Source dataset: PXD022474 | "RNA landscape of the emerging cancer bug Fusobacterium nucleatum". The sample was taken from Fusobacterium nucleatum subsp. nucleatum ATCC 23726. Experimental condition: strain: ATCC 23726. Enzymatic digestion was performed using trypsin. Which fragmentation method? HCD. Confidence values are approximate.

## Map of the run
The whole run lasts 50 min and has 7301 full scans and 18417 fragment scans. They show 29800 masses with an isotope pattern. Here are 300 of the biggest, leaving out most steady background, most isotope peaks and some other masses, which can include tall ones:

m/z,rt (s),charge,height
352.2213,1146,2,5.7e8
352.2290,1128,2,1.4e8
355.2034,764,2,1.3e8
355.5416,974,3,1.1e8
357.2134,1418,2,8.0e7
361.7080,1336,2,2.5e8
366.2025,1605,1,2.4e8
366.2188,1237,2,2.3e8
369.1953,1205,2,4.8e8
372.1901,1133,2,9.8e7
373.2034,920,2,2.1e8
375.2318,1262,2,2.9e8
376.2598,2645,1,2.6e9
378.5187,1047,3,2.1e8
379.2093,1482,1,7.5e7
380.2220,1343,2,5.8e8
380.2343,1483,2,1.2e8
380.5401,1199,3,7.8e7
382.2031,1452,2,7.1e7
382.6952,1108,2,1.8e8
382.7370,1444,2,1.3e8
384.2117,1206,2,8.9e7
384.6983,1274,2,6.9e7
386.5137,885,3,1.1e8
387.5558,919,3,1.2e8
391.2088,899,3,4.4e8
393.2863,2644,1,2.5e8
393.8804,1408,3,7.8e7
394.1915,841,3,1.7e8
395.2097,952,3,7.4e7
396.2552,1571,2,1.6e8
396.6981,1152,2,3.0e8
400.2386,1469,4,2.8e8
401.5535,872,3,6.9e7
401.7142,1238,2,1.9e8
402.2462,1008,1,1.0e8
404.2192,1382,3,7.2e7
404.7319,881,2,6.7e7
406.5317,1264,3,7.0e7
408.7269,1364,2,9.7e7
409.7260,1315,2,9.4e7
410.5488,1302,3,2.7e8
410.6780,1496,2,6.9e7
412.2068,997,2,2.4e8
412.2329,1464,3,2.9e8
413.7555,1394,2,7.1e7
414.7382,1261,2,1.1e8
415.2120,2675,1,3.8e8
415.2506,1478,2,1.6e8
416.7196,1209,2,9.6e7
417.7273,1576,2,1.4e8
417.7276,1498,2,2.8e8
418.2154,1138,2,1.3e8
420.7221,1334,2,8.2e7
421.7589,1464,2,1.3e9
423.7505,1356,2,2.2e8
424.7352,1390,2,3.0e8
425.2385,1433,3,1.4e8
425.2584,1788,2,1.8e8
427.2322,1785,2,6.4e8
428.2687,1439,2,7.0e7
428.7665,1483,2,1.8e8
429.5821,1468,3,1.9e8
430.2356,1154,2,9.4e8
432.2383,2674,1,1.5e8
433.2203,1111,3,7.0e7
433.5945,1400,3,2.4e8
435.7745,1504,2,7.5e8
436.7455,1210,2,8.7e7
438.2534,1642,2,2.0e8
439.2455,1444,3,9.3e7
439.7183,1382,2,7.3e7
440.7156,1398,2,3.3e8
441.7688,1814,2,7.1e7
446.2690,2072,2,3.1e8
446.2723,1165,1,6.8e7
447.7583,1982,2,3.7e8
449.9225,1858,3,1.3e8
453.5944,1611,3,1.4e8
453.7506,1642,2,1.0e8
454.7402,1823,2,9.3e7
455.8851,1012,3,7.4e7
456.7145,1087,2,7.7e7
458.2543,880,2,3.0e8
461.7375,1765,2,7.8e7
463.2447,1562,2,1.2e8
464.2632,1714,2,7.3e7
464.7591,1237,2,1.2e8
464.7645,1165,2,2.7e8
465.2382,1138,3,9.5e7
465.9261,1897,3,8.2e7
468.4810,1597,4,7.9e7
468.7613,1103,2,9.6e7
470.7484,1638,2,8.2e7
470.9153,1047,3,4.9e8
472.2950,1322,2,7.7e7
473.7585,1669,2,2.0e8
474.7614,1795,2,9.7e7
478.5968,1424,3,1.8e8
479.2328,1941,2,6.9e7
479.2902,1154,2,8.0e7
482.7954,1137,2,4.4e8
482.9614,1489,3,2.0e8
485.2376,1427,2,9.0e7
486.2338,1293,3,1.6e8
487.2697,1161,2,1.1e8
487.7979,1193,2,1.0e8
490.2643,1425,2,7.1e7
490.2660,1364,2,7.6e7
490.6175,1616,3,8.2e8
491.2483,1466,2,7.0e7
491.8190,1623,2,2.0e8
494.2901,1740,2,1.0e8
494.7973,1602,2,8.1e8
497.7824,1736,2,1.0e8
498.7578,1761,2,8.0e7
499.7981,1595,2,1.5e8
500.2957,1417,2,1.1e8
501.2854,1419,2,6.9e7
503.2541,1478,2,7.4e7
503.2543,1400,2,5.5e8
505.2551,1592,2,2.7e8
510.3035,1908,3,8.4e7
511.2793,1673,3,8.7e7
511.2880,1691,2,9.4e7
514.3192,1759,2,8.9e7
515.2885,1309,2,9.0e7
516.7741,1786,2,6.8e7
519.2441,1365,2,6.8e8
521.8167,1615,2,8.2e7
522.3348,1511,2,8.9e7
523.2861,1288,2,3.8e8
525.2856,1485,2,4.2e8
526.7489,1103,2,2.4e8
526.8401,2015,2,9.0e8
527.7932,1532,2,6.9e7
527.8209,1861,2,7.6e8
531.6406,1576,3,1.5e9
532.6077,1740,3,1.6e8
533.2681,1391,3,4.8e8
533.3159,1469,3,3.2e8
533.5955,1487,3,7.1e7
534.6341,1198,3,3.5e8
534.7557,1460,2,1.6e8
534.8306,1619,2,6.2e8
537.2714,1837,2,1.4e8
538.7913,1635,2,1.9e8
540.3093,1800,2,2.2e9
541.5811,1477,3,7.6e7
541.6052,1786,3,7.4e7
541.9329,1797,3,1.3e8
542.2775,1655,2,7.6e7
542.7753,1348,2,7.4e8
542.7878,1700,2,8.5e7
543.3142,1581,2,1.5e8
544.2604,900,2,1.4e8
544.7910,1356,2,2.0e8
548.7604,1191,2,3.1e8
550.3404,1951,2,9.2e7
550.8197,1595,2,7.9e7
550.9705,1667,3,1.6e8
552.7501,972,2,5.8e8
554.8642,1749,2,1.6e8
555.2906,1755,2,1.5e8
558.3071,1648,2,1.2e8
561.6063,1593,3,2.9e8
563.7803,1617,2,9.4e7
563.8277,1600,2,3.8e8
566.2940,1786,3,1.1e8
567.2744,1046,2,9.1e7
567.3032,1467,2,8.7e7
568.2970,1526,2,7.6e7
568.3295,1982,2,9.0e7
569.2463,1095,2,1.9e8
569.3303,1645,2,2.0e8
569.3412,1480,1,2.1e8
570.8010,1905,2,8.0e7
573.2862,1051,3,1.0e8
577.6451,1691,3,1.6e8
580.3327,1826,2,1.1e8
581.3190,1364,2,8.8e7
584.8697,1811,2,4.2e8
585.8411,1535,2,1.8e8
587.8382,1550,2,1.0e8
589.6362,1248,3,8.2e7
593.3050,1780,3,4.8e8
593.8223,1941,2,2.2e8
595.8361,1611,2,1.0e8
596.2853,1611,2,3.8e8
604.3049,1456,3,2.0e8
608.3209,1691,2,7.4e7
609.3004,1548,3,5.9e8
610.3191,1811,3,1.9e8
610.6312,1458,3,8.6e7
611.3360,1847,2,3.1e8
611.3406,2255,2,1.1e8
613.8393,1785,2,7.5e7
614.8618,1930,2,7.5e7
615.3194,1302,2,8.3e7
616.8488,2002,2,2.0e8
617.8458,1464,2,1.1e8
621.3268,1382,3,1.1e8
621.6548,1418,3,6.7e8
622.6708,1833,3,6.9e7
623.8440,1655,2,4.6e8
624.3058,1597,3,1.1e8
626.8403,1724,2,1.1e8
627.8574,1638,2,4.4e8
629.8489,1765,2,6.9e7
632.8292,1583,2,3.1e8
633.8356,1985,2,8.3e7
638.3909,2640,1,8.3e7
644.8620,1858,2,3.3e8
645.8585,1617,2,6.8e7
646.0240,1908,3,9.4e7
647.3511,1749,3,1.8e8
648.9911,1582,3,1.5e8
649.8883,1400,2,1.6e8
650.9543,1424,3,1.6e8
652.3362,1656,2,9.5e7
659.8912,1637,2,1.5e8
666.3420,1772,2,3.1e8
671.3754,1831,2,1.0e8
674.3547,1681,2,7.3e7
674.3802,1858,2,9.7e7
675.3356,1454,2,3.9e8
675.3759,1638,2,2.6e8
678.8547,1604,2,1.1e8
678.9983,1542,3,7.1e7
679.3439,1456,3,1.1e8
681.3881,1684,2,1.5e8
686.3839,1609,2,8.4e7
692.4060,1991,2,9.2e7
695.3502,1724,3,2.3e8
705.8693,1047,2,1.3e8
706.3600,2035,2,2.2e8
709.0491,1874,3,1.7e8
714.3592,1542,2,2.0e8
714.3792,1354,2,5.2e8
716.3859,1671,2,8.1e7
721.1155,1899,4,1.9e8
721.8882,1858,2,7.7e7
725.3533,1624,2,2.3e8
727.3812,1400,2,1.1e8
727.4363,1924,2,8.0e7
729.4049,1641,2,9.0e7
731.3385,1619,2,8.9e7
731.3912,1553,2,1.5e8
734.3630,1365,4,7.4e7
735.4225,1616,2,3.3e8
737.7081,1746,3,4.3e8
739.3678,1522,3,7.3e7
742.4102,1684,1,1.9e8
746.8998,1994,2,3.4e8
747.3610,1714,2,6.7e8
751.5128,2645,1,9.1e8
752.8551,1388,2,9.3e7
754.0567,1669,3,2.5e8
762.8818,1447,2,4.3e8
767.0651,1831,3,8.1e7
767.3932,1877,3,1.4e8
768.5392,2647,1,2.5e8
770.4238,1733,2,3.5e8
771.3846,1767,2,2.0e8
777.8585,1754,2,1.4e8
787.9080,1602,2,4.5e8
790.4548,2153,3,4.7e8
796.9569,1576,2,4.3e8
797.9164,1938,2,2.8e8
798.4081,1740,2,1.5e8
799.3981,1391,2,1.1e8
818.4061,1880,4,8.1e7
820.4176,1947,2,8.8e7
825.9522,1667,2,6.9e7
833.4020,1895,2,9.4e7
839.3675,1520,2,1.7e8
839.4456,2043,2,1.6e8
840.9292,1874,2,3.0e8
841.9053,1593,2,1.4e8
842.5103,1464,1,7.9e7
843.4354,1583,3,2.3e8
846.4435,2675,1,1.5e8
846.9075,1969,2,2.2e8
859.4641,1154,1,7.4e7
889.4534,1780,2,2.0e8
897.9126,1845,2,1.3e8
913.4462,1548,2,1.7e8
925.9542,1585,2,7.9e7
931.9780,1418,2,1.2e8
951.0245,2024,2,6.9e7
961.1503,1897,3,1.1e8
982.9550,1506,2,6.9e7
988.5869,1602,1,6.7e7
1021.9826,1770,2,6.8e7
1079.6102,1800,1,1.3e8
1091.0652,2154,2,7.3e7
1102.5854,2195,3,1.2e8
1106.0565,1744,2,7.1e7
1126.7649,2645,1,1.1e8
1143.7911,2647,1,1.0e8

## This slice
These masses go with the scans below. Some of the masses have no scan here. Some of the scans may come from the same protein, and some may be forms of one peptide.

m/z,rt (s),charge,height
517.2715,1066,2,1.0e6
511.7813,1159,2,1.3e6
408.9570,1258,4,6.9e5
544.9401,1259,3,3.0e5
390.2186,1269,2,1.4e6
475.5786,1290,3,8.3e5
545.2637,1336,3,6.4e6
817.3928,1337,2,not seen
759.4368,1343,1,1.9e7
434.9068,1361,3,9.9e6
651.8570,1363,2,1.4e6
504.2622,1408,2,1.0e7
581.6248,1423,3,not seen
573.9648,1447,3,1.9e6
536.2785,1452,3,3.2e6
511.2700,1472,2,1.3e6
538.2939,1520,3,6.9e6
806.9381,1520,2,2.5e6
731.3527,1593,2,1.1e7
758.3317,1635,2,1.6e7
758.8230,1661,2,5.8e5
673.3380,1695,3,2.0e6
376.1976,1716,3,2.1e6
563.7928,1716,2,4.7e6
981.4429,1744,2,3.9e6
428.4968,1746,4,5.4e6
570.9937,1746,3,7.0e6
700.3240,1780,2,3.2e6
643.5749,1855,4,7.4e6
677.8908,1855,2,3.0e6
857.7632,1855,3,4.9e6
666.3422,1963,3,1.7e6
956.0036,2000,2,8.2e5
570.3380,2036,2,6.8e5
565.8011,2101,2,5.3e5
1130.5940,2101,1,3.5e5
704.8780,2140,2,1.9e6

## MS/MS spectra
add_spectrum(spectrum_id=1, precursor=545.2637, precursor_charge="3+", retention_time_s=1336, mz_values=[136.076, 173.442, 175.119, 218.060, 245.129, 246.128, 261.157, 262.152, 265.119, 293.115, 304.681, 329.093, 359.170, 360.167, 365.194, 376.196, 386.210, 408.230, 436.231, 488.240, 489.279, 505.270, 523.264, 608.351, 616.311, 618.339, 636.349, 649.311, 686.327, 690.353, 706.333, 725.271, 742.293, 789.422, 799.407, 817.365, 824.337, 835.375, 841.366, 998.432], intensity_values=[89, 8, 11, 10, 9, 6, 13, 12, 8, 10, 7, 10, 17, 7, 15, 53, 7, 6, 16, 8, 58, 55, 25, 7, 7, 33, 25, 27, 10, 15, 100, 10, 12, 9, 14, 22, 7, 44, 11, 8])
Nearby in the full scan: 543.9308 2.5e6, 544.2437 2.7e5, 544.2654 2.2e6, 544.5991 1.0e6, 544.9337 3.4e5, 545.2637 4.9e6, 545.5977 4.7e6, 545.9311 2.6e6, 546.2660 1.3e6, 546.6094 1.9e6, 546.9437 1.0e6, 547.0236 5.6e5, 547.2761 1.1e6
Ion assignments: y1 (175.119) | y2 (262.152) | y3 (376.196) | y4 (489.279) | y5 (649.311) | y6 (706.333) | y7 (835.375) | y8 (998.432) | b3 (365.194) | b4 (436.231) | b5 (523.264) | b6 (636.349) | b7 (799.407) | y3-NH3 (359.170) | y7-H2O (817.365) | b6-H2O (618.339) | a6 (608.351) | int. GC(cam) (218.060) | int. YE-CO (265.119) | int. YE (293.115) | imm Y (136.076)
Candidates:
1. LNHASIYEGC(cam)INSR 99%

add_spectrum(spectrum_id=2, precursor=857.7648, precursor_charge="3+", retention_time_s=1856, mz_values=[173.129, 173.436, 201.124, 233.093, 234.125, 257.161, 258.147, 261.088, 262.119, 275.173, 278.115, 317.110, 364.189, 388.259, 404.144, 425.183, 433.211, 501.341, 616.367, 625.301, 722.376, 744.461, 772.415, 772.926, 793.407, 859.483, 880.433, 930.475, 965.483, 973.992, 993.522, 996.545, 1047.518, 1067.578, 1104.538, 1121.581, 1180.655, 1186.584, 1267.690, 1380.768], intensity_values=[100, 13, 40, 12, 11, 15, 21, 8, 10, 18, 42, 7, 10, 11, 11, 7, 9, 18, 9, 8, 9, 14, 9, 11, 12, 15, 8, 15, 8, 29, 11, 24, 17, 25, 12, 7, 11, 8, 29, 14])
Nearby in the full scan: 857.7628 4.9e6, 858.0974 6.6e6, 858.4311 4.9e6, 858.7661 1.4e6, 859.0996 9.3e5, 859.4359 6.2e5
Ion assignments: y2 (275.173) | y3 (388.259) | y4 (501.341) | y5 (616.367) | y6 (744.461) | y7 (859.483) | y8 (996.545) | y9 (1067.578) | y10 (1180.655) | y11 (1267.690) | y12 (1380.768) | y13++ (772.415) | y16++ (930.475) | y17++ (973.992) | y18++ (1047.518) | y19++ (1104.538) | b2 (201.124) | b3 (364.189) | b5 (625.301) | y2-H2O (257.161) | y2-NH3 (258.147) | y17-NH3++ (965.483) | a2 (173.129) | int. NF-CO (234.125) | int. NF (262.119) | int. YN (278.115) | int. SND (317.110) | int. YNF (425.183)
Candidates:
1. SLYNFSSNDYLSLAHDKDLLQK 99%

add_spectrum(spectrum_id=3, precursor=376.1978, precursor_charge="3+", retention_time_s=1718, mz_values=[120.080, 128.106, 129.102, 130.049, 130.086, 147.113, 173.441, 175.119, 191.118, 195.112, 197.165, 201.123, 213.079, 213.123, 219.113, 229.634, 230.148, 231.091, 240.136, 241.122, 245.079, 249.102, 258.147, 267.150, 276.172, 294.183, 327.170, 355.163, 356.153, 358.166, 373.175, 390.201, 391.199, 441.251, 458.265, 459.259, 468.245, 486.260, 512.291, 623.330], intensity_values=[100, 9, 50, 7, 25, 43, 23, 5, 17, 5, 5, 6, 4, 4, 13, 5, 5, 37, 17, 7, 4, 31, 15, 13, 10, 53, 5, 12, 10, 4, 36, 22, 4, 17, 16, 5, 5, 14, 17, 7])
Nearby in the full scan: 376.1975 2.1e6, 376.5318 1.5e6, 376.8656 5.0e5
Ion assignments: y1 (147.113) | y2 (294.183) | y3 (441.251) | y4 (512.291) | b2 (258.147) | b3 (373.175) | b4 (486.260) | y1-H2O (129.102) | y1-NH3 (130.086) | y2-H2O (276.172) | b2-H2O (240.136) | b2-NH3 (241.122) | b3-H2O (355.163) | b4-H2O (468.245) | a4 (458.265) | int. AF-CO (191.118) | int. AF (219.113) | int. ED (245.079) | int. EDI (358.166) | imm F (120.080)
Candidates:
1. KEDIEAFFK 99%

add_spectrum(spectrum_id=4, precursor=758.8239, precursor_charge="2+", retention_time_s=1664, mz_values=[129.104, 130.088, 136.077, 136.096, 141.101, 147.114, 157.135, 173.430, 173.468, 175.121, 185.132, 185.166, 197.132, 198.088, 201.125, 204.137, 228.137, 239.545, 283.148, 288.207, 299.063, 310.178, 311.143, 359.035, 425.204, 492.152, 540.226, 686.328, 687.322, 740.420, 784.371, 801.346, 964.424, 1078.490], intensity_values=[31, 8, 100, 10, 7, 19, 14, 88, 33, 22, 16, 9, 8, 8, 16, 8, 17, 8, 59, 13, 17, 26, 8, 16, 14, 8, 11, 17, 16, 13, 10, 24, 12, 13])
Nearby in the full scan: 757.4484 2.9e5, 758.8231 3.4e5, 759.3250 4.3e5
Ion assignments: y1 (147.114) | y2 (310.178) | y3 (425.204) | y4 (540.226) | y6 (801.346) | y7 (964.424) | b2 (311.143) | y1-H2O (129.104) | y1-NH3 (130.088) | a2 (283.148) | imm Y (136.077)
Candidates:
1. FYQNYNFDN(deam)YK 95%

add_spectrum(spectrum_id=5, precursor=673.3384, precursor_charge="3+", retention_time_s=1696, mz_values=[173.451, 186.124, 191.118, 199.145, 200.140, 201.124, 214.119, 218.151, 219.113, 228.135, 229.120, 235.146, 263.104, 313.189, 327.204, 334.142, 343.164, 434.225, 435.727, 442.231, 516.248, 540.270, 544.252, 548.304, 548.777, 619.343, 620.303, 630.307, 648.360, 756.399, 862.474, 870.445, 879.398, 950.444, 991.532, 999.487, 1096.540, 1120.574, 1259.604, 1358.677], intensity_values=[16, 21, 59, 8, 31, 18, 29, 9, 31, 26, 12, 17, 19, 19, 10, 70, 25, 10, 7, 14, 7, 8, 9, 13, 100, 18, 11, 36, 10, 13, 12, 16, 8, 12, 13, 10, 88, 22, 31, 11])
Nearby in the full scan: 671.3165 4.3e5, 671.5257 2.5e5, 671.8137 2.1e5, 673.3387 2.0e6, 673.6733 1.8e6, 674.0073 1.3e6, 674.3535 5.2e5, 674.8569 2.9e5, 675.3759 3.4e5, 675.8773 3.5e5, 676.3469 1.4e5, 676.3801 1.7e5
Ion assignments: y2 (218.151) | y6 (548.304) | y7 (619.343) | y8 (756.399) | y9 (870.445) | y9++ (435.727) | y10 (999.487) | y11 (1096.540) | y11++ (548.777) | y12 (1259.604) | y12++ (630.307) | y13 (1358.677) | b2 (219.113) | b3 (334.142) | y2-H2O (200.140) | y2-NH3 (201.124) | a2 (191.118) | int. NV-CO (186.124) | int. VV (199.145) | int. NV (214.119) | int. LN (228.135) | int. DL (229.120) | int. FD (263.104) | int. NVV (313.189) | int. LNV (327.204) | int. DLN (343.164) | int. DLNV (442.231)
Candidates:
1. AFDLNVVYPENHAASTAAK 99%

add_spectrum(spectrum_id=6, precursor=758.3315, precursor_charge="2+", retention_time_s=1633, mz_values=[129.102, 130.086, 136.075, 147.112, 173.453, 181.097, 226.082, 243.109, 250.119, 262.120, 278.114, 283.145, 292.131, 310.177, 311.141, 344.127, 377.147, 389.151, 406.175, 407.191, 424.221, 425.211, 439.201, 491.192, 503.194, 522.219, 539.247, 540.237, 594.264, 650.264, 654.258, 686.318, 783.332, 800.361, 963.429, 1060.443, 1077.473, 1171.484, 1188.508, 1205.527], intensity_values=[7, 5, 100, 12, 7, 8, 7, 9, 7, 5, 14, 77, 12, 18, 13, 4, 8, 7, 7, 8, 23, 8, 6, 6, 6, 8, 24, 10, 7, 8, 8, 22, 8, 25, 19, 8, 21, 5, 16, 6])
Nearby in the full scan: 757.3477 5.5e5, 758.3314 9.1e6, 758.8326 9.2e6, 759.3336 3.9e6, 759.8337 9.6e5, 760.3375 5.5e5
Against scan 4, the neutral mass is about 0.98 Da lighter. Shared peaks include that scan's b2, y1 and y2. Moved by the same mass: that scan's y3 to 424.221, y4 to 539.247, y6 to 800.361, y7 to 963.429.
Ion assignments: y1 (147.112) | y2 (310.177) | y3 (424.221) | y4 (539.247) | y5 (686.318) | y6 (800.361) | y7 (963.429) | y8 (1077.473) | y9 (1205.527) | b2 (311.141) | b3 (439.201) | y1-H2O (129.102) | y1-NH3 (130.086) | y3-NH3 (407.191) | y4-NH3 (522.219) | y6-NH3 (783.332) | y8-NH3 (1060.443) | y9-NH3 (1188.508) | y9-H2O++ (594.264) | a2 (283.145) | int. QN (243.109) | int. NY-CO (250.119) | int. NF (262.120) | int. NY (278.114) | int. YQ (292.131) | int. NFD (377.147) | int. YQN (406.175) | int. NFDN (491.192) | imm Y (136.075)
Candidates:
1. FYQNYNFDNYK 99%

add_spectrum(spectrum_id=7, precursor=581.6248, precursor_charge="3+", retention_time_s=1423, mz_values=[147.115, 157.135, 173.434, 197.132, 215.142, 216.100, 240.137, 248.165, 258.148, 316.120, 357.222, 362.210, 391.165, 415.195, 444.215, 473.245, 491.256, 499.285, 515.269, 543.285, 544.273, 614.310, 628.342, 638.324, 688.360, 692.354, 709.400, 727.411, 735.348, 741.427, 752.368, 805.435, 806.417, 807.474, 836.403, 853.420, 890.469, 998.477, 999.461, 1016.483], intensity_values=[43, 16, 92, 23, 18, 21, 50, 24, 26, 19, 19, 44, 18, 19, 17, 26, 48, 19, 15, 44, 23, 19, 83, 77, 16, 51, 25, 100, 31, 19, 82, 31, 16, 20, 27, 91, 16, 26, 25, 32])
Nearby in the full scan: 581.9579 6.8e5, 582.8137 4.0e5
Ion assignments: y1 (147.115) | y2 (248.165) | y3 (362.210) | y4 (491.256) | y5 (638.324) | y6 (752.368) | y7 (853.420) | y8 (1016.483) | b6 (628.342) | b7 (727.411) | b8 (890.469) | y4-H2O (473.245) | y6-NH3 (735.348) | y7-NH3 (836.403) | y8-H2O (998.477) | y8-NH3 (999.461) | b7-H2O (709.400) | a2 (157.135) | int. TN (216.100) | int. GEE (316.120) | int. NFE (391.165) | int. KGEE (444.215)
Candidates:
1. LAKGEEVYTNFENTK 99%

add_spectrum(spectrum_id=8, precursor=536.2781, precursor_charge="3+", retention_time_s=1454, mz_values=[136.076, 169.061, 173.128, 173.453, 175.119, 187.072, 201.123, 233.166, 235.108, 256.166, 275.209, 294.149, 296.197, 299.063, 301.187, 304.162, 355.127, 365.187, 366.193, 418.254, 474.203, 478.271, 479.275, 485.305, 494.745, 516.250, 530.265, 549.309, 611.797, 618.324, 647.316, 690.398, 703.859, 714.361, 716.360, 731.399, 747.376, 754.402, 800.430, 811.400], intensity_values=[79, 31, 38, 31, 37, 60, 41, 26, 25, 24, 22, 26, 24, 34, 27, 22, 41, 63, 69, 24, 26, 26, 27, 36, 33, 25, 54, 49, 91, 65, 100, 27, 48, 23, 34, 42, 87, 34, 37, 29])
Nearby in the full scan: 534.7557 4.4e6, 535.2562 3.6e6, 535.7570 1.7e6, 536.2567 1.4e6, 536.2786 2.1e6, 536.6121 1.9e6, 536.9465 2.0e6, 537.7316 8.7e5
Ion assignments: y1 (175.119) | y3 (418.254) | y6++ (366.193) | y9++ (494.745) | y10++ (530.265) | y11++ (611.797) | y12++ (647.316) | y13++ (703.859) | y14++ (747.376) | b2 (201.123) | y4-NH3 (516.250) | y6-NH3 (714.361) | b3-H2O (296.197) | a2 (173.128) | int. GE-H2O (169.061) | int. GE (187.072) | int. AY (235.108) | imm Y (136.076)
Candidates:
1. ISLAYAAGEPTDSRR 99%

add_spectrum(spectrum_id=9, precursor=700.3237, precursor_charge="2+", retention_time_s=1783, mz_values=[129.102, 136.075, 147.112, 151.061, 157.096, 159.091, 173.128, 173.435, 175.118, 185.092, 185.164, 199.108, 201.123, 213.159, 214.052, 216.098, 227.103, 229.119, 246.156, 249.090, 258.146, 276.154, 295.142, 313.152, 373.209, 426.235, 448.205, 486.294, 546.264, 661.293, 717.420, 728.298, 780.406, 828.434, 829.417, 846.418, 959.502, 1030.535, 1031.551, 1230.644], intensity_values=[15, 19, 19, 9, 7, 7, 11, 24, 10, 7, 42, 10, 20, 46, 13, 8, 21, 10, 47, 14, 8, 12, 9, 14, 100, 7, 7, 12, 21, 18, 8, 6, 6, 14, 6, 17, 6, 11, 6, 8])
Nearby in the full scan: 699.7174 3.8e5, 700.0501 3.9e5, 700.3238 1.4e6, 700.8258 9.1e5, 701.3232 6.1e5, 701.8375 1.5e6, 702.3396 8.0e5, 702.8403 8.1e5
Ion assignments: y1 (147.112) | y2 (276.154) | y3 (373.209) | y4 (486.294) | b2 (249.090) | y1-H2O (129.102) | y2-H2O (258.146) | b2-CH4SO (185.092) | imm W (159.091)
Candidates:
1. TM(ox)M(ox)ANFWIPEK 99%

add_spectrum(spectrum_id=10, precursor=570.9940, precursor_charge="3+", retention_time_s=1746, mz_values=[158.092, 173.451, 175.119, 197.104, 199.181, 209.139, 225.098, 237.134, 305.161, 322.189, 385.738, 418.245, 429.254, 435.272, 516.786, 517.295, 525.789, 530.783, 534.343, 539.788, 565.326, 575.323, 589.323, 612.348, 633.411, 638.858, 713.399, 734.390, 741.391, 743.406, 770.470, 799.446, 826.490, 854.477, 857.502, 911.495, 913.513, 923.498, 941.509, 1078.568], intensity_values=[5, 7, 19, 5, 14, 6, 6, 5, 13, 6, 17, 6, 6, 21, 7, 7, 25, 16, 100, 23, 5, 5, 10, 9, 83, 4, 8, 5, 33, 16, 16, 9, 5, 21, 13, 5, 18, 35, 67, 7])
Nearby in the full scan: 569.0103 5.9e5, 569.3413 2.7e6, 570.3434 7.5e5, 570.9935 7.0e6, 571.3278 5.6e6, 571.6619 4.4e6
Ion assignments: y1 (175.119) | y2 (322.189) | y3 (435.272) | y4 (534.343) | y5 (633.411) | y6 (770.470) | y6++ (385.738) | y7 (857.502) | y7++ (429.254) | y13++ (799.446) | b5 (612.348) | b6 (741.391) | b7 (854.477) | b8 (941.509) | b9 (1078.568) | b9++ (539.788) | b10++ (589.323) | b11++ (638.858) | y1-NH3 (158.092) | y2-NH3 (305.161) | y3-NH3 (418.245) | y12-NH3++ (734.390) | b8-H2O (923.498) | b9-H2O++ (530.783) | a2 (199.181) | a6 (713.399) | a8 (913.513) | int. SH-CO (197.104) | int. HV-CO (209.139) | int. SH (225.098) | int. HV (237.134)
Candidates:
1. LINRDELSHVVLFR 99%

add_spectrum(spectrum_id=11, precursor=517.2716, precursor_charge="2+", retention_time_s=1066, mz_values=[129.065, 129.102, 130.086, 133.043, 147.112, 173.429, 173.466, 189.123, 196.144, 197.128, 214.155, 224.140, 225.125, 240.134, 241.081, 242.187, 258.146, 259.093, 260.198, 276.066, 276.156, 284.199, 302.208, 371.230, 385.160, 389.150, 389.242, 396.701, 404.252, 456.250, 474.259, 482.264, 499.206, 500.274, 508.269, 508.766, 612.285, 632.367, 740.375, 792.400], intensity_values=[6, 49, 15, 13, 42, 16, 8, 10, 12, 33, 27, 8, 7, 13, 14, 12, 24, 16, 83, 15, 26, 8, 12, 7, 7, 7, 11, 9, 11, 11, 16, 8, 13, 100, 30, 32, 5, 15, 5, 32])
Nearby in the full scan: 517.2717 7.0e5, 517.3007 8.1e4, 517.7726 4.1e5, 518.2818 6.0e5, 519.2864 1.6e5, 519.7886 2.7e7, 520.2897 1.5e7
Ion assignments: y1 (147.112) | y2 (276.156) | y3 (404.252) | y5 (632.367) | y6 (792.400) | y6++ (396.701) | y1-H2O (129.102) | y1-NH3 (130.086) | y2-H2O (258.146) | b2-H2O (224.140) | b2-NH3 (225.125) | b3-NH3 (385.160) | b4-H2O (499.206) | b5-H2O (612.285) | b6-H2O (740.375) | a2 (214.155) | prec-H2O++ (508.269) | prec-NH3++ (508.766) | int. LKE (371.230) | int. IC(cam)D (389.150) | imm C(cam) (133.043)
Candidates:
1. QIC(cam)DLKEK 98%

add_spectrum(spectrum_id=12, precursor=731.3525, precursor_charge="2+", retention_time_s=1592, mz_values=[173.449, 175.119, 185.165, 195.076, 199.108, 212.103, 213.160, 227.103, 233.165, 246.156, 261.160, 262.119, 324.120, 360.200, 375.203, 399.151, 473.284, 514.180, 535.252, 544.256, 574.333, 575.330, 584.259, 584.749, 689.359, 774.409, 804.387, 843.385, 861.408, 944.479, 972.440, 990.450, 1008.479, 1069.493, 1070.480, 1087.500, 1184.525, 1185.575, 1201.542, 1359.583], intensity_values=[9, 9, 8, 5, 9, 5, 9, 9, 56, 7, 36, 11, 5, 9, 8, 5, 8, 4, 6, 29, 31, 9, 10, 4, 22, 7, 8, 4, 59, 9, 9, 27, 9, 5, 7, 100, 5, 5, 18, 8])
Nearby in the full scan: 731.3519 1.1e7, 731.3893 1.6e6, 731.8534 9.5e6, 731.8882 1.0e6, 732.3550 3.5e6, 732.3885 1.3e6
Ion assignments: y1 (175.119) | y2 (246.156) | y3 (360.200) | y4 (473.284) | y5 (574.333) | y6 (689.359) | y7 (804.387) | y8 (861.408) | y9 (990.450) | y10 (1087.500) | y10++ (544.256) | y11 (1201.542) | b2 (261.160) | b3 (375.203) | y9-H2O (972.440) | y10-H2O (1069.493) | y10-NH3 (1070.480) | y10-H2O++ (535.252) | y11-NH3 (1184.525) | a2 (233.165) | int. PE-CO (199.108) | int. NP (212.103) | int. PE (227.103) | int. FN (262.119) | int. PEGD (399.151) | int. PEGDD (514.180)
Candidates:
1. LFNPEGDDTLNAR 99%

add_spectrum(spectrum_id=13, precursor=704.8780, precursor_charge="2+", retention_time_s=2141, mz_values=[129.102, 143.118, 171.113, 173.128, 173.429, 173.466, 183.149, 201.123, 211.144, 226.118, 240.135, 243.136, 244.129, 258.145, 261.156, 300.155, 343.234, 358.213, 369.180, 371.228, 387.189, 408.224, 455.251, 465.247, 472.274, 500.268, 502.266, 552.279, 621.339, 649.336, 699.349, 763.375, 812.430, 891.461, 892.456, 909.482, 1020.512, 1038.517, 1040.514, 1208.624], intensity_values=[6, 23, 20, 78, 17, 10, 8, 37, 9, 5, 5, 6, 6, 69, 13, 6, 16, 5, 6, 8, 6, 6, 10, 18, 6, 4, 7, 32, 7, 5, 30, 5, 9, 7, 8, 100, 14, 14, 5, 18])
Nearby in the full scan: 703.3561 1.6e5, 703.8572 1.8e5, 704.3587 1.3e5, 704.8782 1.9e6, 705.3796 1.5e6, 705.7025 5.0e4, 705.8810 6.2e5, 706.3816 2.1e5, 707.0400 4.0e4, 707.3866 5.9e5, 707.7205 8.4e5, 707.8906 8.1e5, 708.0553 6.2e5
Ion assignments: y2 (261.156) | y3 (408.224) | y4 (465.247) | y5 (552.279) | y6 (699.349) | y7 (812.430) | y8 (909.482) | y8++ (455.251) | y9 (1038.517) | y11 (1208.624) | b2 (201.123) | b3 (258.145) | b4 (371.228) | b5 (500.268) | y1-H2O (129.102) | y2-NH3 (244.129) | y8-H2O (891.461) | y8-NH3 (892.456) | y9-H2O (1020.512) | b3-H2O (240.135) | a2 (173.128) | a4 (343.234) | a5 (472.274) | int. LG-CO (143.118) | int. LG (171.113) | int. PL-CO (183.149) | int. PL (211.144) | int. LE (243.136) | int. GLE (300.155) | int. PLF (358.213) | int. PLFSG (502.266) | int. PLFSGF (649.336)
Candidates:
1. SLGLEPLFSGFNK 99%

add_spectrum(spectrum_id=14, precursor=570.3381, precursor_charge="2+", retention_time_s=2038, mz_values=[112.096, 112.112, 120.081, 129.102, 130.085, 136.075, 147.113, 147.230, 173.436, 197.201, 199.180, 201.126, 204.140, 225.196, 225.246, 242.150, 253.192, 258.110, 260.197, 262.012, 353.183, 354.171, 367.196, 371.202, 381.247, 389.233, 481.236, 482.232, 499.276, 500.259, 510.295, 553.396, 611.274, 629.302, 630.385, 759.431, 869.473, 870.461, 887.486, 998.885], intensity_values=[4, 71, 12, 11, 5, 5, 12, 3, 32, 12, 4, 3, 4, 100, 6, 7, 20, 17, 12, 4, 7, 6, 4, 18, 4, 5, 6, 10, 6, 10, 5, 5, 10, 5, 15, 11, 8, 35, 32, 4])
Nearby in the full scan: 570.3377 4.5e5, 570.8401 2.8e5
Ion assignments: y1 (147.113) | y2 (260.197) | y5 (630.385) | y6 (759.431) | y7 (887.486) | b2 (253.192) | b3 (381.247) | b4 (510.295) | y1-H2O (129.102) | y1-NH3 (130.085) | y7-H2O (869.473) | y7-NH3 (870.461) | a1 (112.112) | a2 (225.196) | int. IQ (242.150) | int. QE (258.110)
Candidates:
1. (+26)-IIQELQELK 80%

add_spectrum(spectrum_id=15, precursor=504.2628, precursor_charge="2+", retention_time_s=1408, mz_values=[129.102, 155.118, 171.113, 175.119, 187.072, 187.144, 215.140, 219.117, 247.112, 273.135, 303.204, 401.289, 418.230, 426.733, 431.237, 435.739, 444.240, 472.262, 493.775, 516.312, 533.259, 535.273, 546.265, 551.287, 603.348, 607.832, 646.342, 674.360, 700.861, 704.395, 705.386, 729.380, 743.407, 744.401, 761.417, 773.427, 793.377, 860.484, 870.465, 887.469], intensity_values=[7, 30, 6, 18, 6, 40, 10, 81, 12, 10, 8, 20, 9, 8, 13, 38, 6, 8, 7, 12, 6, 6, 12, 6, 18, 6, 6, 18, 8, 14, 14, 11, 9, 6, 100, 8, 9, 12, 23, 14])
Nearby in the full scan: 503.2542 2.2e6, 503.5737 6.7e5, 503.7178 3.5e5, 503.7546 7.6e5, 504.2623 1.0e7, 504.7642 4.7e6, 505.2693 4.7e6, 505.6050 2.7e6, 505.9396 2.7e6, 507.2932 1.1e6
Ion assignments: y1 (175.119) | y3 (401.289) | y4 (516.312) | y5 (603.348) | y6 (704.395) | y7 (761.417) | y8 (860.484) | b2 (247.112) | y7-H2O (743.407) | a2 (219.117) | prec-CH4SO++ (472.262)
Candidates:
1. M(ox)VGTSDIIR 99%

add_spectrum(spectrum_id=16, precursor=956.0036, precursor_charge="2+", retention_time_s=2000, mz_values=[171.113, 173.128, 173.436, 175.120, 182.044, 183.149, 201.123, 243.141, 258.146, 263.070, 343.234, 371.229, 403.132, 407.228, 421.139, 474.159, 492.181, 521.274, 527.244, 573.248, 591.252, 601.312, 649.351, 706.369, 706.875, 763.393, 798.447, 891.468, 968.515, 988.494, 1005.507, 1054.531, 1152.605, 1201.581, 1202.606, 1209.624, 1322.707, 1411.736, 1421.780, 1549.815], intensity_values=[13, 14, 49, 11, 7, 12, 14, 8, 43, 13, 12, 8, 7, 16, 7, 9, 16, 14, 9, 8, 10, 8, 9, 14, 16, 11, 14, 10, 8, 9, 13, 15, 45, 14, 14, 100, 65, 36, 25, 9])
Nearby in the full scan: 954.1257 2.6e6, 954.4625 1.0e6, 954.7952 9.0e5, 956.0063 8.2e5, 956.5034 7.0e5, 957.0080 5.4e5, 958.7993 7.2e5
Compared with scan 13, the neutral mass is about 502.25 Da heavier. Shared peaks include that scan's b2, b3 and b4. Moved by the same mass, divided by the ion's charge: scan 13's y5 to 1054.531 (y9 here), y6 to 1201.581 (y10 here), y8 to 1411.736 (y12 here), y8++ to 706.369 (y12++ here).
Ion assignments: y3 (407.228) | y4 (521.274) | y9 (1054.531) | y10 (1201.581) | y10++ (601.312) | y12 (1411.736) | y12++ (706.369) | b2 (201.123) | b3 (258.146) | b4 (371.229) | a2 (173.128) | a4 (343.234) | y12++ isotope (706.875)
Candidates:
1. SLGLEPLFSGFNKNPYK 99%
Probable co-eluting peptide: DM(ox)TGAVLGPQEAYYIIR (2+), giving y1 (175.120) | b2 (263.070) | b4 (421.139) | y6 (798.447) | y9 (1152.605) | y10 (1209.624) | y11 (1322.707) | y12 (1421.780)

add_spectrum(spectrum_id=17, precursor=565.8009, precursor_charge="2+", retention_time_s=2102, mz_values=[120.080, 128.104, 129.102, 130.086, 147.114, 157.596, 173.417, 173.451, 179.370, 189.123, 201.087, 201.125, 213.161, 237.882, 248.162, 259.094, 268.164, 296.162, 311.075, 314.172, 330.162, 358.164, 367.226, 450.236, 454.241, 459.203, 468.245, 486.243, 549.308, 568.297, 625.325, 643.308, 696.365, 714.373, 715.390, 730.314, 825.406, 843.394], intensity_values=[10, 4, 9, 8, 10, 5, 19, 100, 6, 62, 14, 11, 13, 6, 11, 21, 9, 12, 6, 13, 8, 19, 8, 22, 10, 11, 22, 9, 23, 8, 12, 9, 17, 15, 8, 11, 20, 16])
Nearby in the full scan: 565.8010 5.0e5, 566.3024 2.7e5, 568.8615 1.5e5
Ion assignments: y2 (189.123) | b2 (201.087) | b3 (314.172) | b7 (714.373) | b3-H2O (296.162) | b5-H2O (468.245) | b7-H2O (696.365) | b8-H2O (825.406) | int. VEE (358.164)
Candidates:
1. EALATVEEVLG 99%

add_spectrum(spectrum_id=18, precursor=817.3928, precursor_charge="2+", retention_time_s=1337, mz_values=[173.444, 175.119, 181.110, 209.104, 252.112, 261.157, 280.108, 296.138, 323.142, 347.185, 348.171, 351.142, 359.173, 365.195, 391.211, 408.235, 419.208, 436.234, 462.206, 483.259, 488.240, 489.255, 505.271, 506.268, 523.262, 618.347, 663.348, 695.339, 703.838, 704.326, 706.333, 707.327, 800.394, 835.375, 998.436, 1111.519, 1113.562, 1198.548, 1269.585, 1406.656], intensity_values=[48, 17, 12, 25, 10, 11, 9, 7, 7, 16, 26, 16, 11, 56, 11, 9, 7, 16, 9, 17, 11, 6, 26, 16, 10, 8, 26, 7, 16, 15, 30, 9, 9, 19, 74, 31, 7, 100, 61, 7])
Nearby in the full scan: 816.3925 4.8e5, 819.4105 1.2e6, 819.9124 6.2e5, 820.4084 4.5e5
The same neutral mass as scan 1, at another charge and at about the same time. Shared peaks include scan 1's b3, b4, b5, y1, y6, y7 and y8.
Ion assignments: y1 (175.119) | y6 (706.333) | y7 (835.375) | y8 (998.436) | y9 (1111.519) | y10 (1198.548) | y11 (1269.585) | y12 (1406.656) | y12++ (703.838) | b3 (365.195) | b4 (436.234) | b5 (523.262) | y3-NH3 (359.173) | b3-H2O (347.185) | b3-NH3 (348.171) | b4-NH3 (419.208) | b6-H2O (618.347) | b7-H2O++ (391.211) | a4 (408.235) | int. HA-CO (181.110) | int. HA (209.104) | int. NH (252.112) | int. HAS (296.138)
Candidates:
1. LNHASIYEGC(cam)INSR 99%

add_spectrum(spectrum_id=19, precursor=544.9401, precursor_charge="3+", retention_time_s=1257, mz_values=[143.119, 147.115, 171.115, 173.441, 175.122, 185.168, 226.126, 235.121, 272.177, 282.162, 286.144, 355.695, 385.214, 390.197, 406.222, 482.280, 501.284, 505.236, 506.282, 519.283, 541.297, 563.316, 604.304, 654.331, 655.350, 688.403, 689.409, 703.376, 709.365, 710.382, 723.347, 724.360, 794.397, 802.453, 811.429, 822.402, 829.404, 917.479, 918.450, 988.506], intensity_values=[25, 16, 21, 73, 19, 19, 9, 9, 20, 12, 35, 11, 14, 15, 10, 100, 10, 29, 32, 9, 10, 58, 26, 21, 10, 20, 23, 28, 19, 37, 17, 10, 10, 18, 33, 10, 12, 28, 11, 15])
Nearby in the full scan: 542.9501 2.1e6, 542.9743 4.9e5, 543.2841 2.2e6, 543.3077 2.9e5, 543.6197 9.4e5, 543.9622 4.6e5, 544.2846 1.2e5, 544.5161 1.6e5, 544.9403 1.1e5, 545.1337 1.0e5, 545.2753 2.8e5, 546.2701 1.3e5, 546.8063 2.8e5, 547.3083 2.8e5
Ion assignments: y1 (175.122) | y2 (272.177) | y4 (506.282) | y5 (563.316) | y5++ (282.162) | y6 (710.382) | y6++ (355.695) | y7 (811.429) | y7++ (406.222) | y11++ (541.297) | b8 (723.347) | b9 (822.402) | y7-NH3 (794.397) | y14-NH3++ (724.360)
Candidates:
1. APHM(ox)VGGGVTFGPHPR 90%
Probable co-eluting peptide: VADVVVDNEK (2+), giving y1 (147.115) | b2 (171.115) | b3 (286.144) | b4 (385.214) | y4 (505.236) | y5 (604.304) | y6 (703.376) | y9 (988.506)

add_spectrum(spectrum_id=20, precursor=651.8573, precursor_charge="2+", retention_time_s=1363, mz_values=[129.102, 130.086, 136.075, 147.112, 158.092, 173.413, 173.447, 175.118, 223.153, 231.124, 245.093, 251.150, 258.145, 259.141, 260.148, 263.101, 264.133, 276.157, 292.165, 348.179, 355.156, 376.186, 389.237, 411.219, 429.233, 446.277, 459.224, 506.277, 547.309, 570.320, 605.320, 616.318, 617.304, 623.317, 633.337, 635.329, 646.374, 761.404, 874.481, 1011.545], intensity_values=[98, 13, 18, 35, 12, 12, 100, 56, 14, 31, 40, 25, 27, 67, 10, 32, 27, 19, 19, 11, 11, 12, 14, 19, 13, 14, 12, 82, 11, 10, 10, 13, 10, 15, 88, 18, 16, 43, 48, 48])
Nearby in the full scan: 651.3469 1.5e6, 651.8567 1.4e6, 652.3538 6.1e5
Ion assignments: y1 (147.112) | y2 (276.157) | y3 (389.237) | y5 (547.309) | y6 (646.374) | y7 (761.404) | y8 (874.481) | y9 (1011.545) | y9++ (506.277) | y10++ (570.320) | b2 (292.165) | y1-H2O (129.102) | y1-NH3 (130.086) | y2-H2O (258.145) | y8-NH3++ (429.233) | b3-H2O (411.219) | imm Y (136.075)
Candidates:
1. YKHLDVSALEK 99%

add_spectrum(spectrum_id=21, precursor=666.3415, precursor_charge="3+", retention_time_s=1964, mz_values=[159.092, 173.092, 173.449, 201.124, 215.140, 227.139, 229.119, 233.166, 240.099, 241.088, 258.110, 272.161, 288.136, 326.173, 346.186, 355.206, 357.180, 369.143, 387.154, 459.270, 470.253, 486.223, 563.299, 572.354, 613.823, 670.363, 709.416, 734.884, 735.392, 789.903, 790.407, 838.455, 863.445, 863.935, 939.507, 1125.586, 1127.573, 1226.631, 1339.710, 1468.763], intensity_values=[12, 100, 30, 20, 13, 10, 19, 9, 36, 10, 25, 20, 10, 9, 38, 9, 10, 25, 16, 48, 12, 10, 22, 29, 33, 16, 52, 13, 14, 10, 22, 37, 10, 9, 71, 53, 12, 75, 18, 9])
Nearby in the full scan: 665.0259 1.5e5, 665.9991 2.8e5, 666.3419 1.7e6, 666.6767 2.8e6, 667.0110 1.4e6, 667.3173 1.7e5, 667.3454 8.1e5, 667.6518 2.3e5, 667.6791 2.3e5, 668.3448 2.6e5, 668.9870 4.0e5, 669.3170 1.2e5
Ion assignments: y3 (346.186) | y4 (459.270) | y5 (572.354) | y6 (709.416) | y6++ (355.206) | y7 (838.455) | y8 (939.507) | y8++ (470.253) | y9 (1125.586) | y9++ (563.299) | y10 (1226.631) | y10++ (613.823) | y11 (1339.710) | y11++ (670.363) | y12 (1468.763) | y12++ (734.884) | y14++ (863.445) | b2 (173.092) | b3 (272.161) | y13-H2O++ (789.903) | y13-NH3++ (790.407) | int. VE-CO (201.124) | int. IT (215.140) | int. VE (229.119) | int. EQ-H2O (240.099) | int. EQ (258.110) | int. TW (288.136) | int. VEQ (357.180) | int. EQE-H2O (369.143) | int. EQE (387.154) | int. VEQE (486.223) | imm W (159.092) | y12++ isotope (735.392)
Candidates:
1. TAVEQEITWTEHIIGNR 99%

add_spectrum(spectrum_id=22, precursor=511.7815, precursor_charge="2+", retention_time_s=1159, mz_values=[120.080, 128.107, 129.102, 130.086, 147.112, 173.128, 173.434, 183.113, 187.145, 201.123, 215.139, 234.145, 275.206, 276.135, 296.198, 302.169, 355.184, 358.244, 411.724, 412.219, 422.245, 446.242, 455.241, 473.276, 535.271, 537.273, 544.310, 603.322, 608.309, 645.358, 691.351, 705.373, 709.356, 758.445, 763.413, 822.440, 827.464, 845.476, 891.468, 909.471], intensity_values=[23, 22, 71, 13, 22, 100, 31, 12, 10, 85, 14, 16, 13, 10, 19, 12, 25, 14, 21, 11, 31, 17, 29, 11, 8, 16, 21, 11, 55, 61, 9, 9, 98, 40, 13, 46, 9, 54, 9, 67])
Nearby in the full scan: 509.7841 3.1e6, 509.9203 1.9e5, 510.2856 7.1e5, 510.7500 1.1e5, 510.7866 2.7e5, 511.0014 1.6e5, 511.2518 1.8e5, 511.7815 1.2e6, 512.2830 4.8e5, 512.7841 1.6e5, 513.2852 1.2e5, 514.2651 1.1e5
Ion assignments: y1 (147.112) | y2 (275.206) | y3 (422.245) | y4 (537.273) | y5 (608.309) | y6 (709.356) | y6++ (355.184) | y7 (822.440) | y7++ (411.724) | y8 (909.471) | y8++ (455.241) | b2 (201.123) | y1-H2O (129.102) | y1-NH3 (130.086) | y3-CH4SO (358.244) | y4-CH4SO (473.276) | y5-CH4SO (544.310) | y6-CH4SO (645.358) | y6-H2O (691.351) | y7-CH4SO (758.445) | y8-CH4SO (845.476) | y8-H2O (891.468) | b2-H2O (183.113) | b3-H2O (296.198) | a2 (173.128) | int. LT-CO (187.145) | int. LT (215.139) | int. SLT (302.169)
Candidates:
1. ISLTADM(ox)KK 99%

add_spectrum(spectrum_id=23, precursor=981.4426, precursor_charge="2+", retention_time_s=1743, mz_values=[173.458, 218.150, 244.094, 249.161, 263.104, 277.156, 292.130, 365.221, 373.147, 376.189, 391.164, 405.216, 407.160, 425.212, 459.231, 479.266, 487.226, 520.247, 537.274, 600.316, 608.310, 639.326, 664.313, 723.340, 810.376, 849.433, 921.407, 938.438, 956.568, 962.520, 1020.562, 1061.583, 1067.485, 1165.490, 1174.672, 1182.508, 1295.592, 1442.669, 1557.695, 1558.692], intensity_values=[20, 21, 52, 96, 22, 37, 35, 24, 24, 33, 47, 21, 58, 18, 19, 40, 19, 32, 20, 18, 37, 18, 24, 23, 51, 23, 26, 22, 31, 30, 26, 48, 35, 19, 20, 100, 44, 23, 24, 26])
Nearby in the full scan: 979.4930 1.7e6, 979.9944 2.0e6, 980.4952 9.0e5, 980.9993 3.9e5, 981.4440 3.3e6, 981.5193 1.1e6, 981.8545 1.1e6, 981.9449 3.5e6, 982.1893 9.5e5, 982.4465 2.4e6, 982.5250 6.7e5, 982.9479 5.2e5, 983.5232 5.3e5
Ion assignments: y2 (218.150) | y3 (365.221) | y4 (479.266) | y5 (608.310) | y6 (723.340) | y7 (810.376) | y8 (938.438) | y9 (1067.485) | y10 (1182.508) | y11 (1295.592) | y12 (1442.669) | y13 (1557.695) | b2 (277.156) | b3 (405.216) | b4 (520.247) | y8-NH3 (921.407) | y10-NH3 (1165.490) | a2 (249.161) | int. QD (244.094) | int. DF (263.104) | int. YQ (292.130) | int. DFI (376.189) | int. QDF (391.164) | int. YQD (407.160) | y13 isotope (1558.692)
Candidates:
1. IYQDFIDEQSDENFAK 99%
Probable co-eluting peptide: IAHTNPNTLVIVDNTFATPYM(ox)QKPLK (3+), giving b8 (849.433) | b9 (962.520) | y8 (1020.562) | b10 (1061.583) | b11 (1174.672)

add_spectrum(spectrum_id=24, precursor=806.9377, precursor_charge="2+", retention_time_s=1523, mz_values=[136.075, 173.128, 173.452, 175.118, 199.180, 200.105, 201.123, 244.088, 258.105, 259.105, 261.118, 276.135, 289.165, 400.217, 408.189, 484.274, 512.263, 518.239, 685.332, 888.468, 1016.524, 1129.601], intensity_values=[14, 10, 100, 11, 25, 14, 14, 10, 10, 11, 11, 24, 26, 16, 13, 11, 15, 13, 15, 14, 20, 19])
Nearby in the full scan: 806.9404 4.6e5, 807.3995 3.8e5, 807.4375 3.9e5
Ion assignments: y1 (175.118) | y2 (289.165) | y4 (518.239) | y7 (888.468) | y8 (1016.524) | y9 (1129.601) | b4 (484.274) | y11-NH3++ (685.332) | a2 (199.180)
Candidates:
1. IIQELQELKNDNR 99%

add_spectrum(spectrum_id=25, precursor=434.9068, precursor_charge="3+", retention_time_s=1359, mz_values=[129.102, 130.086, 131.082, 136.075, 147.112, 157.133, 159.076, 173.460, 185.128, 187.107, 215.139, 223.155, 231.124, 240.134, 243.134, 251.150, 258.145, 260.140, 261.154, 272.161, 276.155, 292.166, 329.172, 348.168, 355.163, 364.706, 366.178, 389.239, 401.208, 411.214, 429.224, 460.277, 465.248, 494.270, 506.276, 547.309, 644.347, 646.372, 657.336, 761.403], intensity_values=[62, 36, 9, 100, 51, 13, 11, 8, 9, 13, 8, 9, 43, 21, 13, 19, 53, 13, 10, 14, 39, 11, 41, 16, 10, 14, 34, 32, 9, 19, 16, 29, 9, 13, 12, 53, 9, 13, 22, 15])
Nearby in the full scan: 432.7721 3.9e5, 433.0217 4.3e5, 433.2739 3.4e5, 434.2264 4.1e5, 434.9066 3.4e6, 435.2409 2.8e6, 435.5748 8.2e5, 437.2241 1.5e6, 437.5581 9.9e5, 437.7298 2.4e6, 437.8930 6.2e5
The same neutral mass as scan 20, at another charge and at about the same time. The peaks in common include scan 20's b2, y1, y2, y3, y5, y6, y7 and y9++.
Ion assignments: y1 (147.112) | y2 (276.155) | y3 (389.239) | y4 (460.277) | y5 (547.309) | y6 (646.372) | y7 (761.403) | y9++ (506.276) | b2 (292.166) | b3 (429.224) | b5 (657.336) | b5++ (329.172) | y1-H2O (129.102) | y1-NH3 (130.086) | y2-H2O (258.145) | b3-H2O (411.214) | int. SA-CO (131.082) | int. AL-CO (157.133) | int. SA (159.076) | int. AL (185.128) | int. VS (187.107) | int. LE-CO (215.139) | int. HL-CO (223.155) | int. LE (243.134) | int. HL (251.150) | int. SAL (272.161) | int. HLD (366.178) | int. HLDV (465.248) | int. KHLD (494.270) | imm Y (136.075)
Candidates:
1. YKHLDVSALEK 99%

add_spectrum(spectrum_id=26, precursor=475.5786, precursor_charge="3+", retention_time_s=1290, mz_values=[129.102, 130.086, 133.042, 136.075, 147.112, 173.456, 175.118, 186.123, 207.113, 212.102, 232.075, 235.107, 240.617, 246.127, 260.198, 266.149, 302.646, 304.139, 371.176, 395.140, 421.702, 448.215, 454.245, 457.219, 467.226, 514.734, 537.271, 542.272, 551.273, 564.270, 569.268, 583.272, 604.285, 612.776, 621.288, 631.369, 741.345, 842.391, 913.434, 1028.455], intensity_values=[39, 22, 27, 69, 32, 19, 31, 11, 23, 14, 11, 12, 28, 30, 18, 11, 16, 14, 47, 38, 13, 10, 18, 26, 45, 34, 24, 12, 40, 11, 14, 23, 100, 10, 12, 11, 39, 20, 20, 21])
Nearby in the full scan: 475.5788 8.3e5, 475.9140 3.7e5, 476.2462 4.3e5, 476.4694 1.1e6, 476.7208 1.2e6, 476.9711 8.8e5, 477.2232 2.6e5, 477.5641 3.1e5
Ion assignments: no assignments
Candidates: no reliable match

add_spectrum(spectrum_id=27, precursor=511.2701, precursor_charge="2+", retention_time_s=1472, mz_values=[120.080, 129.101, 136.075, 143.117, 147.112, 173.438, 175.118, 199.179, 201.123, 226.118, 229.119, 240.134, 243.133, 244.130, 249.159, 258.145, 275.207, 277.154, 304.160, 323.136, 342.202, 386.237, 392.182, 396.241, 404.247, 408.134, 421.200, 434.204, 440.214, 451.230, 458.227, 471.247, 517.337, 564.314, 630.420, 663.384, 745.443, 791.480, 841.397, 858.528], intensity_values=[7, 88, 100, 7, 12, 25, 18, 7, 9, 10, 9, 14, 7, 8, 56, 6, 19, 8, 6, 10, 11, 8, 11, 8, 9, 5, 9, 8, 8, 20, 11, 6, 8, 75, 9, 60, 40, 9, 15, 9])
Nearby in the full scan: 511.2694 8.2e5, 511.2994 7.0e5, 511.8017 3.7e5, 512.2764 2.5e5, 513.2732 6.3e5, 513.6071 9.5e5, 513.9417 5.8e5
Ion assignments: y1 (175.118) | y2 (304.160) | y3 (451.230) | y4 (564.314) | y5 (663.384) | y6 (791.480) | y6++ (396.241) | b4 (458.227) | y3-NH3 (434.204) | b4-H2O (440.214) | b5-H2O++ (277.154) | imm F (120.080)
Candidates:
1. DDKVLFER 99%

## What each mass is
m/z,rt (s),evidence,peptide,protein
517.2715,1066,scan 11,QIC(cam)DLKEK,bioF
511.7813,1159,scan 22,ISLTADM(ox)KK,bioF
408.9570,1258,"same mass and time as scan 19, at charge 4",APHM(ox)VGGGVTFGPHPR,rplD
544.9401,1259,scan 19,APHM(ox)VGGGVTFGPHPR,rplD
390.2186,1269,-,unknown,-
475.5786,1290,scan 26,unknown,-
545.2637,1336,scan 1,LNHASIYEGC(cam)INSR,bioF
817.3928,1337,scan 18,LNHASIYEGC(cam)INSR,bioF
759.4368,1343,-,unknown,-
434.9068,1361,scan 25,YKHLDVSALEK,bioF
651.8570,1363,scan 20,YKHLDVSALEK,bioF
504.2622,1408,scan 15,M(ox)VGTSDIIR,nrdB
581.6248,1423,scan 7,LAKGEEVYTNFENTK,fldB
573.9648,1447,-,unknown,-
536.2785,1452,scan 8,ISLAYAAGEPTDSRR,fldB
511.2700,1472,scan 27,DDKVLFER,nrdB
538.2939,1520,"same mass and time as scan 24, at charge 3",IIQELQELKNDNR,bioF
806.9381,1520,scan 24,IIQELQELKNDNR,bioF
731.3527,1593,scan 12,LFNPEGDDTLNAR,nrdB
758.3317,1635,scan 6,FYQNYNFDNYK,bioF
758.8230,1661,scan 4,FYQNYNFDN(deam)YK,bioF
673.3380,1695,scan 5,AFDLNVVYPENHAASTAAK,fldB
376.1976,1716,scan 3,KEDIEAFFK,bioF
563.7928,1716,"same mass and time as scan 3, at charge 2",KEDIEAFFK,bioF
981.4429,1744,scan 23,IYQDFIDEQSDENFAK,nrdB
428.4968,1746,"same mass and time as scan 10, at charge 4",LINRDELSHVVLFR,nrdB
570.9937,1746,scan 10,LINRDELSHVVLFR,nrdB
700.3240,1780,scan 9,TM(ox)M(ox)ANFWIPEK,nrdB
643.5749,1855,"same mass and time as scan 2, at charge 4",SLYNFSSNDYLSLAHDKDLLQK,bioF
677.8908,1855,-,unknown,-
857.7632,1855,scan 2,SLYNFSSNDYLSLAHDKDLLQK,bioF
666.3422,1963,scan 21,TAVEQEITWTEHIIGNR,nrdB
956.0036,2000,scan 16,SLGLEPLFSGFNKNPYK,nrdB
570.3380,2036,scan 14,(+26)-IIQELQELK (uncertain),"bioF, if the peptide is right"
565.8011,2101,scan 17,EALATVEEVLG,rplD
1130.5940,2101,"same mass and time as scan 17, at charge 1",EALATVEEVLG,rplD
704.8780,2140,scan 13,SLGLEPLFSGFNK,nrdB

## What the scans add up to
- Scans 1, 2, 3, 4, 6, 11, 18, 20, 22, 24 and 25: 8 peptides of 8-amino-7-oxononanoate synthase (bioF, D5RDM5). These scans cover residues 6-18, 28-60, 120-133, 139-149, 180-187 and 349-365 of its 377 residues. Scan 14 may belong here too.
- Scans 5, 7 and 8: 3 peptides of R-phenyllactate dehydratase, medium subunit (fldB, D5RC20). These scans cover residues 61-79, 104-118 and 417-431 of its 442 residues.
- Scans 9, 10, 12, 13, 15, 16, 21, 23 and 27: 9 peptides of Ribonucleoside-diphosphate reductase subunit beta (nrdB, D5RET1). These scans cover residues 10-22, 49-59, 150-157, 164-179, 208-230, 255-271 and 294-310 of its 348 residues.
- Scans 17 and 19: 2 peptides of Large ribosomal subunit protein uL4 (rplD, Q8RIF6). These scans cover residues 80-95 and 199-209 of its 209 residues.